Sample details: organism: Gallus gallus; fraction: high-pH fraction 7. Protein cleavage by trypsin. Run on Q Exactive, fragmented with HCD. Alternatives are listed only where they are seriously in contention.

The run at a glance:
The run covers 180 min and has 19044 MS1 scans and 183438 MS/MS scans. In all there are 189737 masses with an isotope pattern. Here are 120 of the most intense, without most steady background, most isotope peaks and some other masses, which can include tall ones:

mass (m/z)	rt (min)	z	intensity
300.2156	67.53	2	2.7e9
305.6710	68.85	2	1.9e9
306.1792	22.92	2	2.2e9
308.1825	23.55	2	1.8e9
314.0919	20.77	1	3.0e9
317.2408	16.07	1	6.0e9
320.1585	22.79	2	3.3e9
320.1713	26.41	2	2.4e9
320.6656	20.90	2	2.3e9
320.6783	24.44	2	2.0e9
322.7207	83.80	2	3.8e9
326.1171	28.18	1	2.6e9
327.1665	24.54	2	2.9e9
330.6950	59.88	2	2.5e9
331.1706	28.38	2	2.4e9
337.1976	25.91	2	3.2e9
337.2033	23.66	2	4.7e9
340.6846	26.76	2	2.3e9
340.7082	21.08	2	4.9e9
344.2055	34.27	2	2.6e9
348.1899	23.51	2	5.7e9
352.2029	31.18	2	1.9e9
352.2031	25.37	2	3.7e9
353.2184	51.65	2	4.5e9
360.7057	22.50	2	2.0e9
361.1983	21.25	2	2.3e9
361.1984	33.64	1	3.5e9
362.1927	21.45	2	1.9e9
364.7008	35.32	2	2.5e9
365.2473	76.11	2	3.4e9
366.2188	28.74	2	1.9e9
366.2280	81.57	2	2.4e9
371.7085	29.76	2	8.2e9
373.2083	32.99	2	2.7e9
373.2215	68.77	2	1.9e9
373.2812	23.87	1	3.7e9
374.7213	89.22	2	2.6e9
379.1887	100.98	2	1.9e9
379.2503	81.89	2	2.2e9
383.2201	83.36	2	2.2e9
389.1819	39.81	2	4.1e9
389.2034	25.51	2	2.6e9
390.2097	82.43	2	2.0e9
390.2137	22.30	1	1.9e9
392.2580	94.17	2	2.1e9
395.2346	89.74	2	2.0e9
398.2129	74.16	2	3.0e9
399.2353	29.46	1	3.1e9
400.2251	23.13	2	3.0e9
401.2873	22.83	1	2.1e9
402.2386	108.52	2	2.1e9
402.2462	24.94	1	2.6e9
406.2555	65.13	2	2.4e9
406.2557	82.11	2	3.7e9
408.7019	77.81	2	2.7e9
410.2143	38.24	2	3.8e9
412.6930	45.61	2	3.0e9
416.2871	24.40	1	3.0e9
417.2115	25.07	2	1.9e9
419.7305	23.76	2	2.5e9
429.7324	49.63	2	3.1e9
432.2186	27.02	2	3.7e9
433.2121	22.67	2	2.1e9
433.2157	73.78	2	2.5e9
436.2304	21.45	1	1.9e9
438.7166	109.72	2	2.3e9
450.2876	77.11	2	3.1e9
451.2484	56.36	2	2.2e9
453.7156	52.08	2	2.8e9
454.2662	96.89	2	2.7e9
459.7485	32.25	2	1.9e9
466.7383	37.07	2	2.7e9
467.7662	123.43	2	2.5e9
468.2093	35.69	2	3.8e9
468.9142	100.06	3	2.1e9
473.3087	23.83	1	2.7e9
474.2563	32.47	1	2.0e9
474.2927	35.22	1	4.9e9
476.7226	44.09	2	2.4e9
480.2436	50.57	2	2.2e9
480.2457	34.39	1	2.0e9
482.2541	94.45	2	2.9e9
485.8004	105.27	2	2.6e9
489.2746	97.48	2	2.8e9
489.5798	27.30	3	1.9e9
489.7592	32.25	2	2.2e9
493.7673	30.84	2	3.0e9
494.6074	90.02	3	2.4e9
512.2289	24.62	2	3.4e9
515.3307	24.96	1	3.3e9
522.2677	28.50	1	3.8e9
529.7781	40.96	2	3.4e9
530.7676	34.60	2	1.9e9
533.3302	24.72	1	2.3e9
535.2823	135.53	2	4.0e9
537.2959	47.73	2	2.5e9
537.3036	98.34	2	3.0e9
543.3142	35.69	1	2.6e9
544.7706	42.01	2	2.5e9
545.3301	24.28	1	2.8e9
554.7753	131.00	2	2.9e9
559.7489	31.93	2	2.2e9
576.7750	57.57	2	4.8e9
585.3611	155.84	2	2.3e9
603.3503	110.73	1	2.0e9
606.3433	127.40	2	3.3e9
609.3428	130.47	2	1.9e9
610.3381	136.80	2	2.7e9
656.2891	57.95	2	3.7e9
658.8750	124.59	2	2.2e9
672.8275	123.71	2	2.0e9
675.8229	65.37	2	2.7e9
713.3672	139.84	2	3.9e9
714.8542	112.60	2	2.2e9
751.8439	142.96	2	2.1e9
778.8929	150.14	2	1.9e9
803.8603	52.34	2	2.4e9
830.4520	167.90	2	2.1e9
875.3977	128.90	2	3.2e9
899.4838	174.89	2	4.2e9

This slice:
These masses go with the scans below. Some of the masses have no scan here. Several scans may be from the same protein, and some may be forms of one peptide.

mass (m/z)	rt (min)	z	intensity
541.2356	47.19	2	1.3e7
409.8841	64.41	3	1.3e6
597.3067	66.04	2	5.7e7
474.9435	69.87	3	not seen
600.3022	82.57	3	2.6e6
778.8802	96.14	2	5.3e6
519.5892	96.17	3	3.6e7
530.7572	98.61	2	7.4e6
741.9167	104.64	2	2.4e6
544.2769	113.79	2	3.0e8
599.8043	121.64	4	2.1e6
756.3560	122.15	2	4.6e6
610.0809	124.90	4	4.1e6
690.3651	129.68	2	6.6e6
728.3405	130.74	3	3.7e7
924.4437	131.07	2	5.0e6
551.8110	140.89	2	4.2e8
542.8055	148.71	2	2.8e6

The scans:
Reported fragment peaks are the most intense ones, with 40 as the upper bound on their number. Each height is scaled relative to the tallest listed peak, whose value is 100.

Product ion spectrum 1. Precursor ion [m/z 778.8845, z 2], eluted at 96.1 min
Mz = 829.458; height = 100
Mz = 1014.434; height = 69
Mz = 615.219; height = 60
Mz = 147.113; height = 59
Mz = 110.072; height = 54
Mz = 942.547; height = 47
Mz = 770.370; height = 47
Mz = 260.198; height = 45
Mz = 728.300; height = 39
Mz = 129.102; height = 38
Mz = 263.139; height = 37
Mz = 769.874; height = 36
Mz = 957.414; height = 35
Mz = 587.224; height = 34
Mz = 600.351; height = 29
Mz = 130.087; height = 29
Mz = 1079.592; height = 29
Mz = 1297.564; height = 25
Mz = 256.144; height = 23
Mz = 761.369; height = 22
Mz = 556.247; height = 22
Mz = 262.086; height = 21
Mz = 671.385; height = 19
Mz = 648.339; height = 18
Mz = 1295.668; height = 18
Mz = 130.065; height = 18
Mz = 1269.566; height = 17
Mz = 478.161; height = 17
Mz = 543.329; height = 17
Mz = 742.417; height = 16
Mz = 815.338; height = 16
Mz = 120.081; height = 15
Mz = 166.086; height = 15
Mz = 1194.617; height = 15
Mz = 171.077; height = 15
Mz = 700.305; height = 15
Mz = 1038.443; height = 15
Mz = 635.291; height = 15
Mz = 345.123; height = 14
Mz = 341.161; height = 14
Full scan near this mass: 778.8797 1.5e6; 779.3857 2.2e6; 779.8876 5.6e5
Candidate: C[Carbamidomethyl]TTDHISAAGPWLK
How sure: highly likely
Fragment ions: 147.113 y_1+, 260.198 y_2+, 543.329 y_4+, 600.351 y_5+, 671.385 y_6+, 742.417 y_7+, 829.458 y_8+, 942.547 y_9+, 1079.592 y_10+, 1194.617 y_11+, 1295.668 y_12+, 648.339 y_12++, 262.086 b_2+, 478.161 b_4+, 615.219 b_5+, 728.300 b_6+, 815.338 b_7+, 957.414 b_9+, 1014.434 b_10+, 556.247 b_11++, 1297.564 b_12+, 129.102 y_1-H2O+, 130.087 y_1-NH3+, 345.123 b_3-H2O+, 587.224 a_5+, 700.305 a_6+, 1269.566 a_12+, 769.874 precursor-H2O++, 770.370 precursor-NH3++, 341.161 internal GPW, 110.072 Imm-H

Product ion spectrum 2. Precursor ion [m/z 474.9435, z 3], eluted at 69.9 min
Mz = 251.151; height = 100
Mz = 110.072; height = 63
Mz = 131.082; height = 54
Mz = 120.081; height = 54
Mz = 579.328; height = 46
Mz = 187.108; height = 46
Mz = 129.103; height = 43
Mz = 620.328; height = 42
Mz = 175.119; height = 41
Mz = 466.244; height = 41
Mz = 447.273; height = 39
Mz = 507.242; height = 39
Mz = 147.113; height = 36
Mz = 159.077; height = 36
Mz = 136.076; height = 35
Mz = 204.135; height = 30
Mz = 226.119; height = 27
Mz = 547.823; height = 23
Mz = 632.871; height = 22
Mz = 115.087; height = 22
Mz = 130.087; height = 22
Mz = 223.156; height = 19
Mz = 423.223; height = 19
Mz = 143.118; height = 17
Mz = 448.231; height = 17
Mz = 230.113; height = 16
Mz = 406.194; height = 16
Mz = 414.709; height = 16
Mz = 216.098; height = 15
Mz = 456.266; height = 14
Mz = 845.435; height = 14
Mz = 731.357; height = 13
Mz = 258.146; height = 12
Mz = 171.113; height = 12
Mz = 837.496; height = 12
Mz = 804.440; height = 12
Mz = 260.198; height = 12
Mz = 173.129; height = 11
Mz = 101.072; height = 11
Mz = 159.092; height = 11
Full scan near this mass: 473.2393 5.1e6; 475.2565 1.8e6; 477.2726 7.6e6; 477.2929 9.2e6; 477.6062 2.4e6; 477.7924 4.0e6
Candidate: SAAVAK[Carboxymethyl]QALAHGLK
How sure: about even
Fragment ions: 147.113 y_1+, 260.198 y_2+, 837.496 y_8+, 547.823 y_10++, 632.871 y_12++, 159.077 b_2+, 230.113 b_3+, 129.103 y_1-H2O+, 130.087 y_1-NH3+, 131.082 a_2+, 101.072 Imm-Q, 110.072 Imm-H

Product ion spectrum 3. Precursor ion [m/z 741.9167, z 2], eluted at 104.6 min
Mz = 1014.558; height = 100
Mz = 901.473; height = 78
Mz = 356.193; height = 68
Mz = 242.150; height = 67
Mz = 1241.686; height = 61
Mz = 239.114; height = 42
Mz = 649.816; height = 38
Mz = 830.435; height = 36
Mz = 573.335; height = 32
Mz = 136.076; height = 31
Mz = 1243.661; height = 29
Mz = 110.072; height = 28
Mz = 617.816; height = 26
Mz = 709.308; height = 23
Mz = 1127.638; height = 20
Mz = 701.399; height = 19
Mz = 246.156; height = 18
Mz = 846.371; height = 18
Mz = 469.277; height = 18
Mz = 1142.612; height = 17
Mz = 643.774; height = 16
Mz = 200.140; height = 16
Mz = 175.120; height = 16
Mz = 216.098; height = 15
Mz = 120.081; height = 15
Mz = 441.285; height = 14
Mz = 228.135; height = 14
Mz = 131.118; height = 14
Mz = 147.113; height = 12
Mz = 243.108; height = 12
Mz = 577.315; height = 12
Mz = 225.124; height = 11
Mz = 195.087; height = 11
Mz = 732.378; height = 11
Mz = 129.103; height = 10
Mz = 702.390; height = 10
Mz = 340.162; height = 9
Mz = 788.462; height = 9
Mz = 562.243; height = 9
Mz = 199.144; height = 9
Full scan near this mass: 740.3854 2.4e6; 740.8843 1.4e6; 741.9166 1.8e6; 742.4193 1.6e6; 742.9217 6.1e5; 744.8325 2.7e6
Candidate: IQNILAEQPTVTR
How sure: almost certain
Fragment ions: 175.120 y_1+, 573.335 y_5+, 701.399 y_6+, 830.435 y_7+, 901.473 y_8+, 1014.558 y_9+, 1127.638 y_10+, 1241.686 y_11+, 242.150 b_2+, 356.193 b_3+, 469.277 b_4+, 225.124 b_2-NH3+, 441.285 a_4+, 200.140 internal NI-CO, 228.135 internal NI, 243.108 internal QN

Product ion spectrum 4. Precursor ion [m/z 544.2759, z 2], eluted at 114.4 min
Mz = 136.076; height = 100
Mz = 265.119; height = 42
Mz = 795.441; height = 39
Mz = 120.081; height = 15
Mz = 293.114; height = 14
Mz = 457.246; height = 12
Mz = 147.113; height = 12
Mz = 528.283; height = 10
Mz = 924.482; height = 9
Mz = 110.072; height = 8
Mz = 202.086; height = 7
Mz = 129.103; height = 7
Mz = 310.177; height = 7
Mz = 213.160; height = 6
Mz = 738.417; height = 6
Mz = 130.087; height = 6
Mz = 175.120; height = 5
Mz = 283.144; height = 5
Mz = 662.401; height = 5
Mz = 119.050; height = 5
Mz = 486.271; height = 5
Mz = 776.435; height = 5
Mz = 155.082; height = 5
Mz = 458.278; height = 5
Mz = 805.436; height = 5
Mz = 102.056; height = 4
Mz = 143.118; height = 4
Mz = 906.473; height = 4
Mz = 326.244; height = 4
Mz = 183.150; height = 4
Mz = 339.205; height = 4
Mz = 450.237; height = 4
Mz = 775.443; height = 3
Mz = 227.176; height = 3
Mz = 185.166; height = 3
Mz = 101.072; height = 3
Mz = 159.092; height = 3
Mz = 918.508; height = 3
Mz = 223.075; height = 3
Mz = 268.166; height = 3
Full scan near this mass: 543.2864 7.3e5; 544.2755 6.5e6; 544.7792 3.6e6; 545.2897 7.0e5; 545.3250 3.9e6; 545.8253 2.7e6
Candidate: no peptide assigned

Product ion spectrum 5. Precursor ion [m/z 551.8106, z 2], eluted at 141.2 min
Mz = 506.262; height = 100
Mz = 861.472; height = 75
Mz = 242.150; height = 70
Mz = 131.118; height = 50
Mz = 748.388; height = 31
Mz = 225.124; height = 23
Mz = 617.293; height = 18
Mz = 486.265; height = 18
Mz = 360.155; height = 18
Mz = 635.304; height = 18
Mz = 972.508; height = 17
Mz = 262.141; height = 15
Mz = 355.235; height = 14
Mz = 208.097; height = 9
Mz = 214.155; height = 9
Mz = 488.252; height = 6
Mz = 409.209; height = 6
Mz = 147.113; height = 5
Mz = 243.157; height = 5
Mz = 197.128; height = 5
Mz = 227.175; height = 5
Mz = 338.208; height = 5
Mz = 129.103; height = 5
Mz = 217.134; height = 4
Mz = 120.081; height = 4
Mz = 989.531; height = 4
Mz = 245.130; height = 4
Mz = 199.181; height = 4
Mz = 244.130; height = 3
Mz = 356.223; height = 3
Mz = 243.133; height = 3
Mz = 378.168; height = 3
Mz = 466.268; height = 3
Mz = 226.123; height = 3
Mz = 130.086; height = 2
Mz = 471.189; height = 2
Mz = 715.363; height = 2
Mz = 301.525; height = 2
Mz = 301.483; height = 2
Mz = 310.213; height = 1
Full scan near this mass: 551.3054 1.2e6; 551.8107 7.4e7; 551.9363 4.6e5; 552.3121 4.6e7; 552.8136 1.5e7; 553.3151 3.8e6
Candidate: LQLLEPFDK
How sure: almost certain
Fragment ions: 147.113 y_1+, 262.141 y_2+, 409.209 y_3+, 506.262 y_4+, 635.304 y_5+, 748.388 y_6+, 861.472 y_7+, 989.531 y_8+, 242.150 b_2+, 355.235 b_3+, 129.103 y_1-H2O+, 130.086 y_1-NH3+, 244.130 y_2-H2O+, 488.252 y_4-H2O+, 617.293 y_5-H2O+, 972.508 y_8-NH3+, 486.265 y_8-H2O++, 225.124 b_2-NH3+, 338.208 b_3-NH3+, 214.155 a_2+, 199.181 internal LL-CO, 217.134 internal PF-CO, 227.175 internal LL, 243.133 internal LE, 245.130 internal PF, 360.155 internal PFD, 120.081 Imm-F

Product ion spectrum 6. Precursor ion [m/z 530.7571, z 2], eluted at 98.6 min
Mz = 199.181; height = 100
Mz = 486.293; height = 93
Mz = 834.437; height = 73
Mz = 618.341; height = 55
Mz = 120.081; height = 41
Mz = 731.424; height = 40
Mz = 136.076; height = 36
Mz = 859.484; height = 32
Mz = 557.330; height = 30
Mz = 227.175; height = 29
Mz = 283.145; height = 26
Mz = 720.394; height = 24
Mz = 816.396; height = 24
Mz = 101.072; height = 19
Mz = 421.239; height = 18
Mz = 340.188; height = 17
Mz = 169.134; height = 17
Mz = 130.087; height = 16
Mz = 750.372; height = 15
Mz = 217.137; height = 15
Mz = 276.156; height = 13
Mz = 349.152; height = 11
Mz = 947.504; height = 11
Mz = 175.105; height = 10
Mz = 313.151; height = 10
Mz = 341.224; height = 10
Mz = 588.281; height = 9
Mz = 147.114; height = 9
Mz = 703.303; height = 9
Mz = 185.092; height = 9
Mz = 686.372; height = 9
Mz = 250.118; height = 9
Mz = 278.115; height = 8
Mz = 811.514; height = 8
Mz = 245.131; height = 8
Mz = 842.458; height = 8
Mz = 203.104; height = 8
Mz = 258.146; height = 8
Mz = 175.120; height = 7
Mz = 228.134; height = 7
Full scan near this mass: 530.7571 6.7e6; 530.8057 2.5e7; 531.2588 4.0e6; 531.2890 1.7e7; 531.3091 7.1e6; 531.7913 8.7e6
Candidate: QVLSC[Carbamidomethyl]DNPK
How sure: about even
Fragment ions: 147.114 y_1+, 228.134 b_2+, 341.224 b_3+, 588.281 b_5+, 703.303 b_6+, 130.087 y_1-NH3+, 101.072 a_1+
Probably co-isolated: LLNYAPLEK [z=2] - 227.175 b_2+, 276.156 y_2+, 486.293 y_4+, 557.330 y_5+, 720.394 y_6+, 834.437 y_7+

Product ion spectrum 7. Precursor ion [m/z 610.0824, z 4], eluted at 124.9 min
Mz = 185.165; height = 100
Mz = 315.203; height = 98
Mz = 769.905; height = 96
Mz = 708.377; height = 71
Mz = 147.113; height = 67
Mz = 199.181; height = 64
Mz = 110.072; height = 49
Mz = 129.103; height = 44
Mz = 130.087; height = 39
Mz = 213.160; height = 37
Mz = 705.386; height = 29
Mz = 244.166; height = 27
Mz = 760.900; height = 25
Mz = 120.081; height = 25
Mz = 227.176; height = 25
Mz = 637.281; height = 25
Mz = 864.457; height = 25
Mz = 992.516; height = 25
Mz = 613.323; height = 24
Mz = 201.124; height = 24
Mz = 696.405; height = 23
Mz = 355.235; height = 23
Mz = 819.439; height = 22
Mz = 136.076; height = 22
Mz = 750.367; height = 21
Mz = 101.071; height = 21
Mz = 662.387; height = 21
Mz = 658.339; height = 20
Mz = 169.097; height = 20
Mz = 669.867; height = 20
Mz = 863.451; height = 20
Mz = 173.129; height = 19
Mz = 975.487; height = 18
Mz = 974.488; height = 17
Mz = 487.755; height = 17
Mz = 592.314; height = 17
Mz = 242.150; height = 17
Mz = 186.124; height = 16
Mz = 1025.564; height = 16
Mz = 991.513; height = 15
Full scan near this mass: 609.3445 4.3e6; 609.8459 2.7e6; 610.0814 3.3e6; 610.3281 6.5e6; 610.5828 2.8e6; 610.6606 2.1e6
Candidate: LDRPLTLSEK[Carbamidomethyl]IVYGHLDDPAK
How sure: less likely
Fragment ions: 147.113 y_1+, 315.203 y_3+, 658.339 y_6+, 696.405 b_6+, 1025.564 b_9+, 662.387 b_11++, 708.377 b_18+++, 129.103 y_1-H2O+, 130.087 y_1-NH3+, 201.124 a_2+, 110.072 Imm-H, 136.076 Imm-Y

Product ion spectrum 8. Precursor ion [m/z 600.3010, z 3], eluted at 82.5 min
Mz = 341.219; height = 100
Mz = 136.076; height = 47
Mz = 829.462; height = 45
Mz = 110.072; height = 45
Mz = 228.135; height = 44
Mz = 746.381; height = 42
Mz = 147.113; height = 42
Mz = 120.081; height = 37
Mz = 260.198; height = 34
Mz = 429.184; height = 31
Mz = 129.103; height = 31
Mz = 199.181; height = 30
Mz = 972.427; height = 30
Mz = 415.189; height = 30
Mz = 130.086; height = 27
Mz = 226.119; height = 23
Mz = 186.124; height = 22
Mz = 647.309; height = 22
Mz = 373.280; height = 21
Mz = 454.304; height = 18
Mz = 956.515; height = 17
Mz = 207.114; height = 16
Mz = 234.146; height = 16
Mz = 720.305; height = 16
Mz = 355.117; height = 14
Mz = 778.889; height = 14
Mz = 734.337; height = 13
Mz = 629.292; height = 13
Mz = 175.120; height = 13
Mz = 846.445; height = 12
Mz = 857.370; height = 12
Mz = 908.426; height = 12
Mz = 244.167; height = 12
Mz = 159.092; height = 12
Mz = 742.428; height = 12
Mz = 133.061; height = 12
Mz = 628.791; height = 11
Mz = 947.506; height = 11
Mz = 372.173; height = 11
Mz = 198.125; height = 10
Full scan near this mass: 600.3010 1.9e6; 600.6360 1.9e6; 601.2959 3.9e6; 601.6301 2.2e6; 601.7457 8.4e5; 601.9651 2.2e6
Relative to scan 1, the neutral mass is about 242.13 Da heavier. The peaks in common include scan 1's y_1+, y_2+, y_7+ and y_8+. Shifted by that mass: scan 1's b_4+ to 720.305 (b_6+ here).
Candidate: GK[Carbamidomethyl]C[Carbamidomethyl]TTDHISAAGPWLK
How sure: about even
Close rivals: [Carbamidomethyl]-GKC[Carbamidomethyl]TTDHISAAGPWLK (less likely)
The peaks do not settle the modification site.
Fragment ions for the leading candidate: 147.113 y_1+, 260.198 y_2+, 742.428 y_7+, 829.462 y_8+, 778.889 y_14++, 720.305 b_6+, 857.370 b_7+, 429.184 b_7++, 628.791 b_12++, 129.103 y_1-H2O+, 130.086 y_1-NH3+, 226.119 b_2-NH3+, 110.072 Imm-H, 159.092 Imm-W, 629.292 b_12++ 13C

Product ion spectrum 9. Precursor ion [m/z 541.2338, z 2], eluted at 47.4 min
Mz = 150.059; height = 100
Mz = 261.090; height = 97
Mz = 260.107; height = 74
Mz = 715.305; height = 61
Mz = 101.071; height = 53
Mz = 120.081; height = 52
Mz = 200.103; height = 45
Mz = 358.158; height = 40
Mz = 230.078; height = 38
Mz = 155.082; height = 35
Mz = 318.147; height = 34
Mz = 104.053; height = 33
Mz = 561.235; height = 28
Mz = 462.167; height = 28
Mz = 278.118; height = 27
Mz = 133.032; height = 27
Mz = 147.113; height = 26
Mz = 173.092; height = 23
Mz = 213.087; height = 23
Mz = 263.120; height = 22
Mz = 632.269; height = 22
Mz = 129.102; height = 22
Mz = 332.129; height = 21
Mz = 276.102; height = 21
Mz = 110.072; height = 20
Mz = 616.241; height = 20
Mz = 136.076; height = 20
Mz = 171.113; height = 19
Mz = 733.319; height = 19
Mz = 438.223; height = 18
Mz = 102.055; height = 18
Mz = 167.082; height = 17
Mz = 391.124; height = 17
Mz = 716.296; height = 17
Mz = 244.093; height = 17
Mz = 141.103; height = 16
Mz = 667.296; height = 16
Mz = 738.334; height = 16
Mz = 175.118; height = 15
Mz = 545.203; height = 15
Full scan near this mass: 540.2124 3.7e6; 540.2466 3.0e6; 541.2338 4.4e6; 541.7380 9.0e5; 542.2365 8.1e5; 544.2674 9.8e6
Candidate: VAM[Oxidation]QDATAQM
How sure: almost certain
Fragment ions: 150.059 y_1+, 278.118 y_2+, 171.113 b_2+, 318.147 b_3+, 561.235 b_5+, 632.269 b_6+, 733.319 b_7+, 260.107 y_2-H2O+, 261.090 y_2-NH3+, 332.129 y_3-NH3+, 715.305 b_7-H2O+, 716.296 b_7-NH3+, 462.167 internal AM[Oxidation]QD, 101.071 Imm-Q, 104.053 Imm-M

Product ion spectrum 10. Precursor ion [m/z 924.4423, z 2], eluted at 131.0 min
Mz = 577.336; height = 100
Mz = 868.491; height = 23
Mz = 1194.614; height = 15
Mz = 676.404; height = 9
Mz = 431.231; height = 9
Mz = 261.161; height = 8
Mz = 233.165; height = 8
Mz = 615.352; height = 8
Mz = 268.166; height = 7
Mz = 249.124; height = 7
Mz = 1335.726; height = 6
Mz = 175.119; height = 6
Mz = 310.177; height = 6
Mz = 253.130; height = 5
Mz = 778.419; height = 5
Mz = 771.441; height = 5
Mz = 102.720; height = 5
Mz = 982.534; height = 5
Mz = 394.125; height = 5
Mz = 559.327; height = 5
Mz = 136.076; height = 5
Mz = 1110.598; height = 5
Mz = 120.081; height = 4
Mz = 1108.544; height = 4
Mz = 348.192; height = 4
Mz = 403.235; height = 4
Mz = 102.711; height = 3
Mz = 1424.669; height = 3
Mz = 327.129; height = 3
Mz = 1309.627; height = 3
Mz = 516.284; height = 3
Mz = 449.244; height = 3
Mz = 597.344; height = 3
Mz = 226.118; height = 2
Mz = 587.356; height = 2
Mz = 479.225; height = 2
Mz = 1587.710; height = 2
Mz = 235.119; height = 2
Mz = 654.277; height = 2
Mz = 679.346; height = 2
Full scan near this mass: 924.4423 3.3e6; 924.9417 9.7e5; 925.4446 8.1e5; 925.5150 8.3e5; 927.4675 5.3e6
Candidate: LFYDDPDNPPASEVLR
How sure: almost certain
Fragment ions: 175.119 y_1+, 771.441 y_7+, 868.491 y_8+, 982.534 y_9+, 1194.614 y_11+, 1424.669 y_13+, 261.161 b_2+, 654.277 b_5+, 233.165 a_2+, 327.129 internal PDN, 394.125 internal YDD, 120.081 Imm-F, 136.076 Imm-Y

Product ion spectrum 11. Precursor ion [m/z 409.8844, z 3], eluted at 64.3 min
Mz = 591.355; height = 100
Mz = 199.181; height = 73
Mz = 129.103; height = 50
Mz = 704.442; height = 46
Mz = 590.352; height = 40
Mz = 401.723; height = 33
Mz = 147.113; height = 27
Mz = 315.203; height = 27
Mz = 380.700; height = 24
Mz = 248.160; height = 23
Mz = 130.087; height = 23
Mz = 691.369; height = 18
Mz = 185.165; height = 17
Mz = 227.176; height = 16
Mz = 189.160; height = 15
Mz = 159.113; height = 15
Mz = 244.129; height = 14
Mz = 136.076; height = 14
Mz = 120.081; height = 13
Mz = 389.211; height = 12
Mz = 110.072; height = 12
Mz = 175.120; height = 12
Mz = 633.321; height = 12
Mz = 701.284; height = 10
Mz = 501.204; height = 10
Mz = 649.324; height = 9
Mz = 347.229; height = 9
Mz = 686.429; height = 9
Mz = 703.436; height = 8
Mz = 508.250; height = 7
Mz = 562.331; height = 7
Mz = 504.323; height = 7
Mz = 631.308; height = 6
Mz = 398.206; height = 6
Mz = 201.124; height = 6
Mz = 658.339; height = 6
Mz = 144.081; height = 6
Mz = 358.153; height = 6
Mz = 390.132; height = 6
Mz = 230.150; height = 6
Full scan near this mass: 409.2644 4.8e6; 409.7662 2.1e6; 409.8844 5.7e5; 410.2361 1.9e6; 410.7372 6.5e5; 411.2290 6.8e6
Candidate: IVYGHLDDPAK
How sure: almost certain
Fragment ions: 147.113 y_1+, 315.203 y_3+, 658.339 y_6+, 398.206 y_7++, 508.250 y_9++, 129.103 y_1-H2O+, 130.087 y_1-NH3+, 201.124 y_2-NH3+, 185.165 a_2+, 110.072 Imm-H, 136.076 Imm-Y

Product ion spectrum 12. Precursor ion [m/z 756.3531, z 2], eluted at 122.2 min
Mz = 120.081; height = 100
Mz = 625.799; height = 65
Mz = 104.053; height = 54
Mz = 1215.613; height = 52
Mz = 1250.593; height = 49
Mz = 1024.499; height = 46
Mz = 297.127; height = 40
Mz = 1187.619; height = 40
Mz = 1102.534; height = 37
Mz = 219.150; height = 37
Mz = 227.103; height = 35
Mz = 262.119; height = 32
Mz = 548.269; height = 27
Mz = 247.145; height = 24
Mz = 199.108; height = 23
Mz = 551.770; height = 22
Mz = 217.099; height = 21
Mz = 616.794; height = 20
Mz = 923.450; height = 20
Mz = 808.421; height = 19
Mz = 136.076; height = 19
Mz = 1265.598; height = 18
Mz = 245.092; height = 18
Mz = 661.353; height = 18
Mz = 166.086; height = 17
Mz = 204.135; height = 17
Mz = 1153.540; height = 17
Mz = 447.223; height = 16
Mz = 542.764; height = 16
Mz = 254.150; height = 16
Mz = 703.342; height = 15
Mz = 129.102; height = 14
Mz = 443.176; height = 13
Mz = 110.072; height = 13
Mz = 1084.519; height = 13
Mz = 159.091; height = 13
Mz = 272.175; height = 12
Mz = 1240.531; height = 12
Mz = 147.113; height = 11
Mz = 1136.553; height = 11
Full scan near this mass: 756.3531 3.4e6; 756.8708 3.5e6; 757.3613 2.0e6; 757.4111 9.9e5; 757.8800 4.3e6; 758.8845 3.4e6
Candidate: FNPETDFLTGADGK
How sure: almost certain
Fragment ions: 147.113 y_1+, 204.135 y_2+, 447.223 y_5+, 548.269 y_6+, 661.353 y_7+, 808.421 y_8+, 923.450 y_9+, 1024.499 y_10+, 1153.540 y_11+, 1250.593 y_12+, 625.799 y_12++, 262.119 b_2+, 129.102 y_1-H2O+, 616.794 y_12-H2O++, 245.092 b_2-NH3+, 199.108 internal PE-CO, 227.103 internal PE, 443.176 internal PETD, 120.081 Imm-F

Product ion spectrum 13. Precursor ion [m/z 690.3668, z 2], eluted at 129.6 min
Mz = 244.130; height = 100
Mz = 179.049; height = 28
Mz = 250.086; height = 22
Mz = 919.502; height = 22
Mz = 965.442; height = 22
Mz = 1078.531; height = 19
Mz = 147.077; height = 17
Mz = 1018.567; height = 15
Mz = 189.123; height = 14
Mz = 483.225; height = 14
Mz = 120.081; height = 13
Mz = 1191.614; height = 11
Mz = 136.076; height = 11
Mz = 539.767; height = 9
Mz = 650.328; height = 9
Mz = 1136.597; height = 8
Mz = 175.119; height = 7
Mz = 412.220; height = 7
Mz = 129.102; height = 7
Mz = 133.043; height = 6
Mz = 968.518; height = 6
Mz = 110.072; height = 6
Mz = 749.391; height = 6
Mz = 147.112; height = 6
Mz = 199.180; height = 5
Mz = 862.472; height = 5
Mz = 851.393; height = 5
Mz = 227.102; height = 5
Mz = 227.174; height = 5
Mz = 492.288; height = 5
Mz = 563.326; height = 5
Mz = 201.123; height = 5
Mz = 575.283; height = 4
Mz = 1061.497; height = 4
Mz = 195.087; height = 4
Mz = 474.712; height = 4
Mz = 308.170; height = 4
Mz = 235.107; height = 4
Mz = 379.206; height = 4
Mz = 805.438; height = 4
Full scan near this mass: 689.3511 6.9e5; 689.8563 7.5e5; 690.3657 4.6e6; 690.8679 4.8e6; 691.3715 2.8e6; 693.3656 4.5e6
Candidate: GHLDNISNNLLIG
How sure: almost certain
Fragment ions: 189.123 y_2+, 195.087 b_2+, 308.170 b_3+, 650.328 b_6+, 851.393 b_8+, 965.442 b_9+, 483.225 b_9++, 1078.531 b_10+, 539.767 b_10++, 1191.614 b_11+, 474.712 b_9-NH3++, 1061.497 b_10-NH3+, 110.072 Imm-H

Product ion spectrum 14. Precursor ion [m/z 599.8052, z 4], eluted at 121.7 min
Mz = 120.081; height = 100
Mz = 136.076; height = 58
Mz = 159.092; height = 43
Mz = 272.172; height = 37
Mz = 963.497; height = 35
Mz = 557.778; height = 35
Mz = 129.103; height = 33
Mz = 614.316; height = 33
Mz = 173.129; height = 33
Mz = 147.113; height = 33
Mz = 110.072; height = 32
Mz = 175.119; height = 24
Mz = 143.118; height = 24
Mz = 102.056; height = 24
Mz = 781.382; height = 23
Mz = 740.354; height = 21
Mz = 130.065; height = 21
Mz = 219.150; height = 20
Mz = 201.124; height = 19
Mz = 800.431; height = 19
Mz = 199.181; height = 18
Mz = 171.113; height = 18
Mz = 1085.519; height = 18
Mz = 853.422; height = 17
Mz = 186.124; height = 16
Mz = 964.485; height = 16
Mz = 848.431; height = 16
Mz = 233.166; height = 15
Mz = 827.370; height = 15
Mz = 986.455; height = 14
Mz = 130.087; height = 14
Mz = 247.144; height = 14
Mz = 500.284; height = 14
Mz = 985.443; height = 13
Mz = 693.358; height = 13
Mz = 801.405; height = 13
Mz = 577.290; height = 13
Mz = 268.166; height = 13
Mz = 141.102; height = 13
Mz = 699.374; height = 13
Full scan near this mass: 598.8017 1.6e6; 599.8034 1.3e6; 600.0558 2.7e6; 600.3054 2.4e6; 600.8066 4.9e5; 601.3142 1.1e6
Candidate: HVLWHPSQELLASASYDDTVK
How sure: highly likely
Fragment ions: 147.113 y_1+, 577.290 y_5+, 740.354 y_6+, 827.370 y_7+, 985.443 y_9+, 557.778 b_9++, 614.316 b_10++, 129.103 y_1-H2O+, 130.087 y_1-NH3+, 853.422 y_16-H2O++, 102.056 Imm-E, 110.072 Imm-H, 136.076 Imm-Y, 159.092 Imm-W, 986.455 y_9+ 13C

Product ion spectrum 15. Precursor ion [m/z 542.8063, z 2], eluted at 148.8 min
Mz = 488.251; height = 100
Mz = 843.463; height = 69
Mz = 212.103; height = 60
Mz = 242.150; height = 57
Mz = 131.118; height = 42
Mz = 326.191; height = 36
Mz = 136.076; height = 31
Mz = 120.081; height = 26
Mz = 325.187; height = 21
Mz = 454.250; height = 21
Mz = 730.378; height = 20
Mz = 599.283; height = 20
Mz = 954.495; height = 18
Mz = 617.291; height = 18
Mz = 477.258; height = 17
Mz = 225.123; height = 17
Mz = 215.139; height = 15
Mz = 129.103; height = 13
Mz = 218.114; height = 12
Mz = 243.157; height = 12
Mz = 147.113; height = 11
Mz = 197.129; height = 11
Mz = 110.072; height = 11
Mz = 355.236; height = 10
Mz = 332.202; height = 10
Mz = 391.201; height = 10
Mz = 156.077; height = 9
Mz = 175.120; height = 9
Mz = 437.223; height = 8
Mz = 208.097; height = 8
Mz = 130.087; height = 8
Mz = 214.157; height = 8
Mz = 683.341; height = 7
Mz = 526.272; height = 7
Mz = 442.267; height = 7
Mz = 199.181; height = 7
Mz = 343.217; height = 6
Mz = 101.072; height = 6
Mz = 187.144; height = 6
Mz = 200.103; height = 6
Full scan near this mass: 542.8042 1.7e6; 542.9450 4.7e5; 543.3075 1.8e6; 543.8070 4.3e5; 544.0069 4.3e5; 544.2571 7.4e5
Against scan 5, the neutral mass is about 18.01 Da lighter. The peaks in common include scan 5's b_2+, b_3+ and y_1+. Moved by the same mass: scan 5's y_3+ to 391.201, y_4+ to 488.251, y_5+ to 617.291, y_6+ to 730.378, y_7+ to 843.463.
Candidate: LQLLEPFD[Dehydrated]K
How sure: highly likely
Fragment ions: 147.113 y_1+, 391.201 y_3+, 488.251 y_4+, 617.291 y_5+, 730.378 y_6+, 843.463 y_7+, 242.150 b_2+, 355.236 b_3+, 129.103 y_1-H2O+, 130.087 y_1-NH3+, 599.283 y_5-H2O+, 954.495 y_8-NH3+, 477.258 y_8-H2O++, 225.123 b_2-NH3+, 214.157 a_2+, 101.072 Imm-Q, 120.081 Imm-F

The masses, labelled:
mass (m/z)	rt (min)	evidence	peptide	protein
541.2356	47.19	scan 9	VAM[Oxidation]QDATAQM	ACO2 (or a close relative)
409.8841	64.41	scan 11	IVYGHLDDPAK	ACO2
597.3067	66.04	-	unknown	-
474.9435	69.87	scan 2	SAAVAK[Carboxymethyl]QALAHGLK (only a guess)	ACO2, if the peptide is right
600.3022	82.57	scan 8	GK[Carbamidomethyl]C[Carbamidomethyl]TTDHISAAGPWLK (uncertain)	ACO2 (or a close relative), if the peptide is right
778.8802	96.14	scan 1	C[Carbamidomethyl]TTDHISAAGPWLK	ACO2 (or a close relative)
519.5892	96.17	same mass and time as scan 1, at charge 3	C[Carbamidomethyl]TTDHISAAGPWLK	ACO2 (or a close relative)
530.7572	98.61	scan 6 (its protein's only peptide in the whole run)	QVLSC[Carbamidomethyl]DNPK (only a guess)	Uncharacterized protein (A0A3B6U4Q2), if the peptide is right (rests on one peptide)
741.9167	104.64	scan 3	IQNILAEQPTVTR	PON2
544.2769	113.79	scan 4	unknown	-
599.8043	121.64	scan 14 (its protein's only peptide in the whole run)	HVLWHPSQELLASASYDDTVK	CIAO1 (rests on one peptide)
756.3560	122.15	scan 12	FNPETDFLTGADGK	ACO2
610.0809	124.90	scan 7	LDRPLTLSEK[Carbamidomethyl]IVYGHLDDPAK (only a guess)	ACO2, if the peptide is right
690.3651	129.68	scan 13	GHLDNISNNLLIG	ACO2
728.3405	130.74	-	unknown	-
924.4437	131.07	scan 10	LFYDDPDNPPASEVLR	PON2
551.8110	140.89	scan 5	LQLLEPFDK	ACO2
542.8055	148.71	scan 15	LQLLEPFD[Dehydrated]K	ACO2

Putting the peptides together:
- Scans 1, 5, 9, 11, 12, 13 and 15: 6 peptides of Aconitate hydratase, mitochondrial (ACO2, Q8AYI3). These scans cover residues 71-81, 98-107, 509-522, 567-575, 594-607 and 610-622 of its 785 residues. 2 of the peptides could also come from a close relative. Scans 2, 7 and 8 may belong here too.
- Scans 3 and 10: 2 peptides of Serum paraoxonase/arylesterase 2 (PON2, Q90952). These scans cover residues 290-318 of its 354 residues.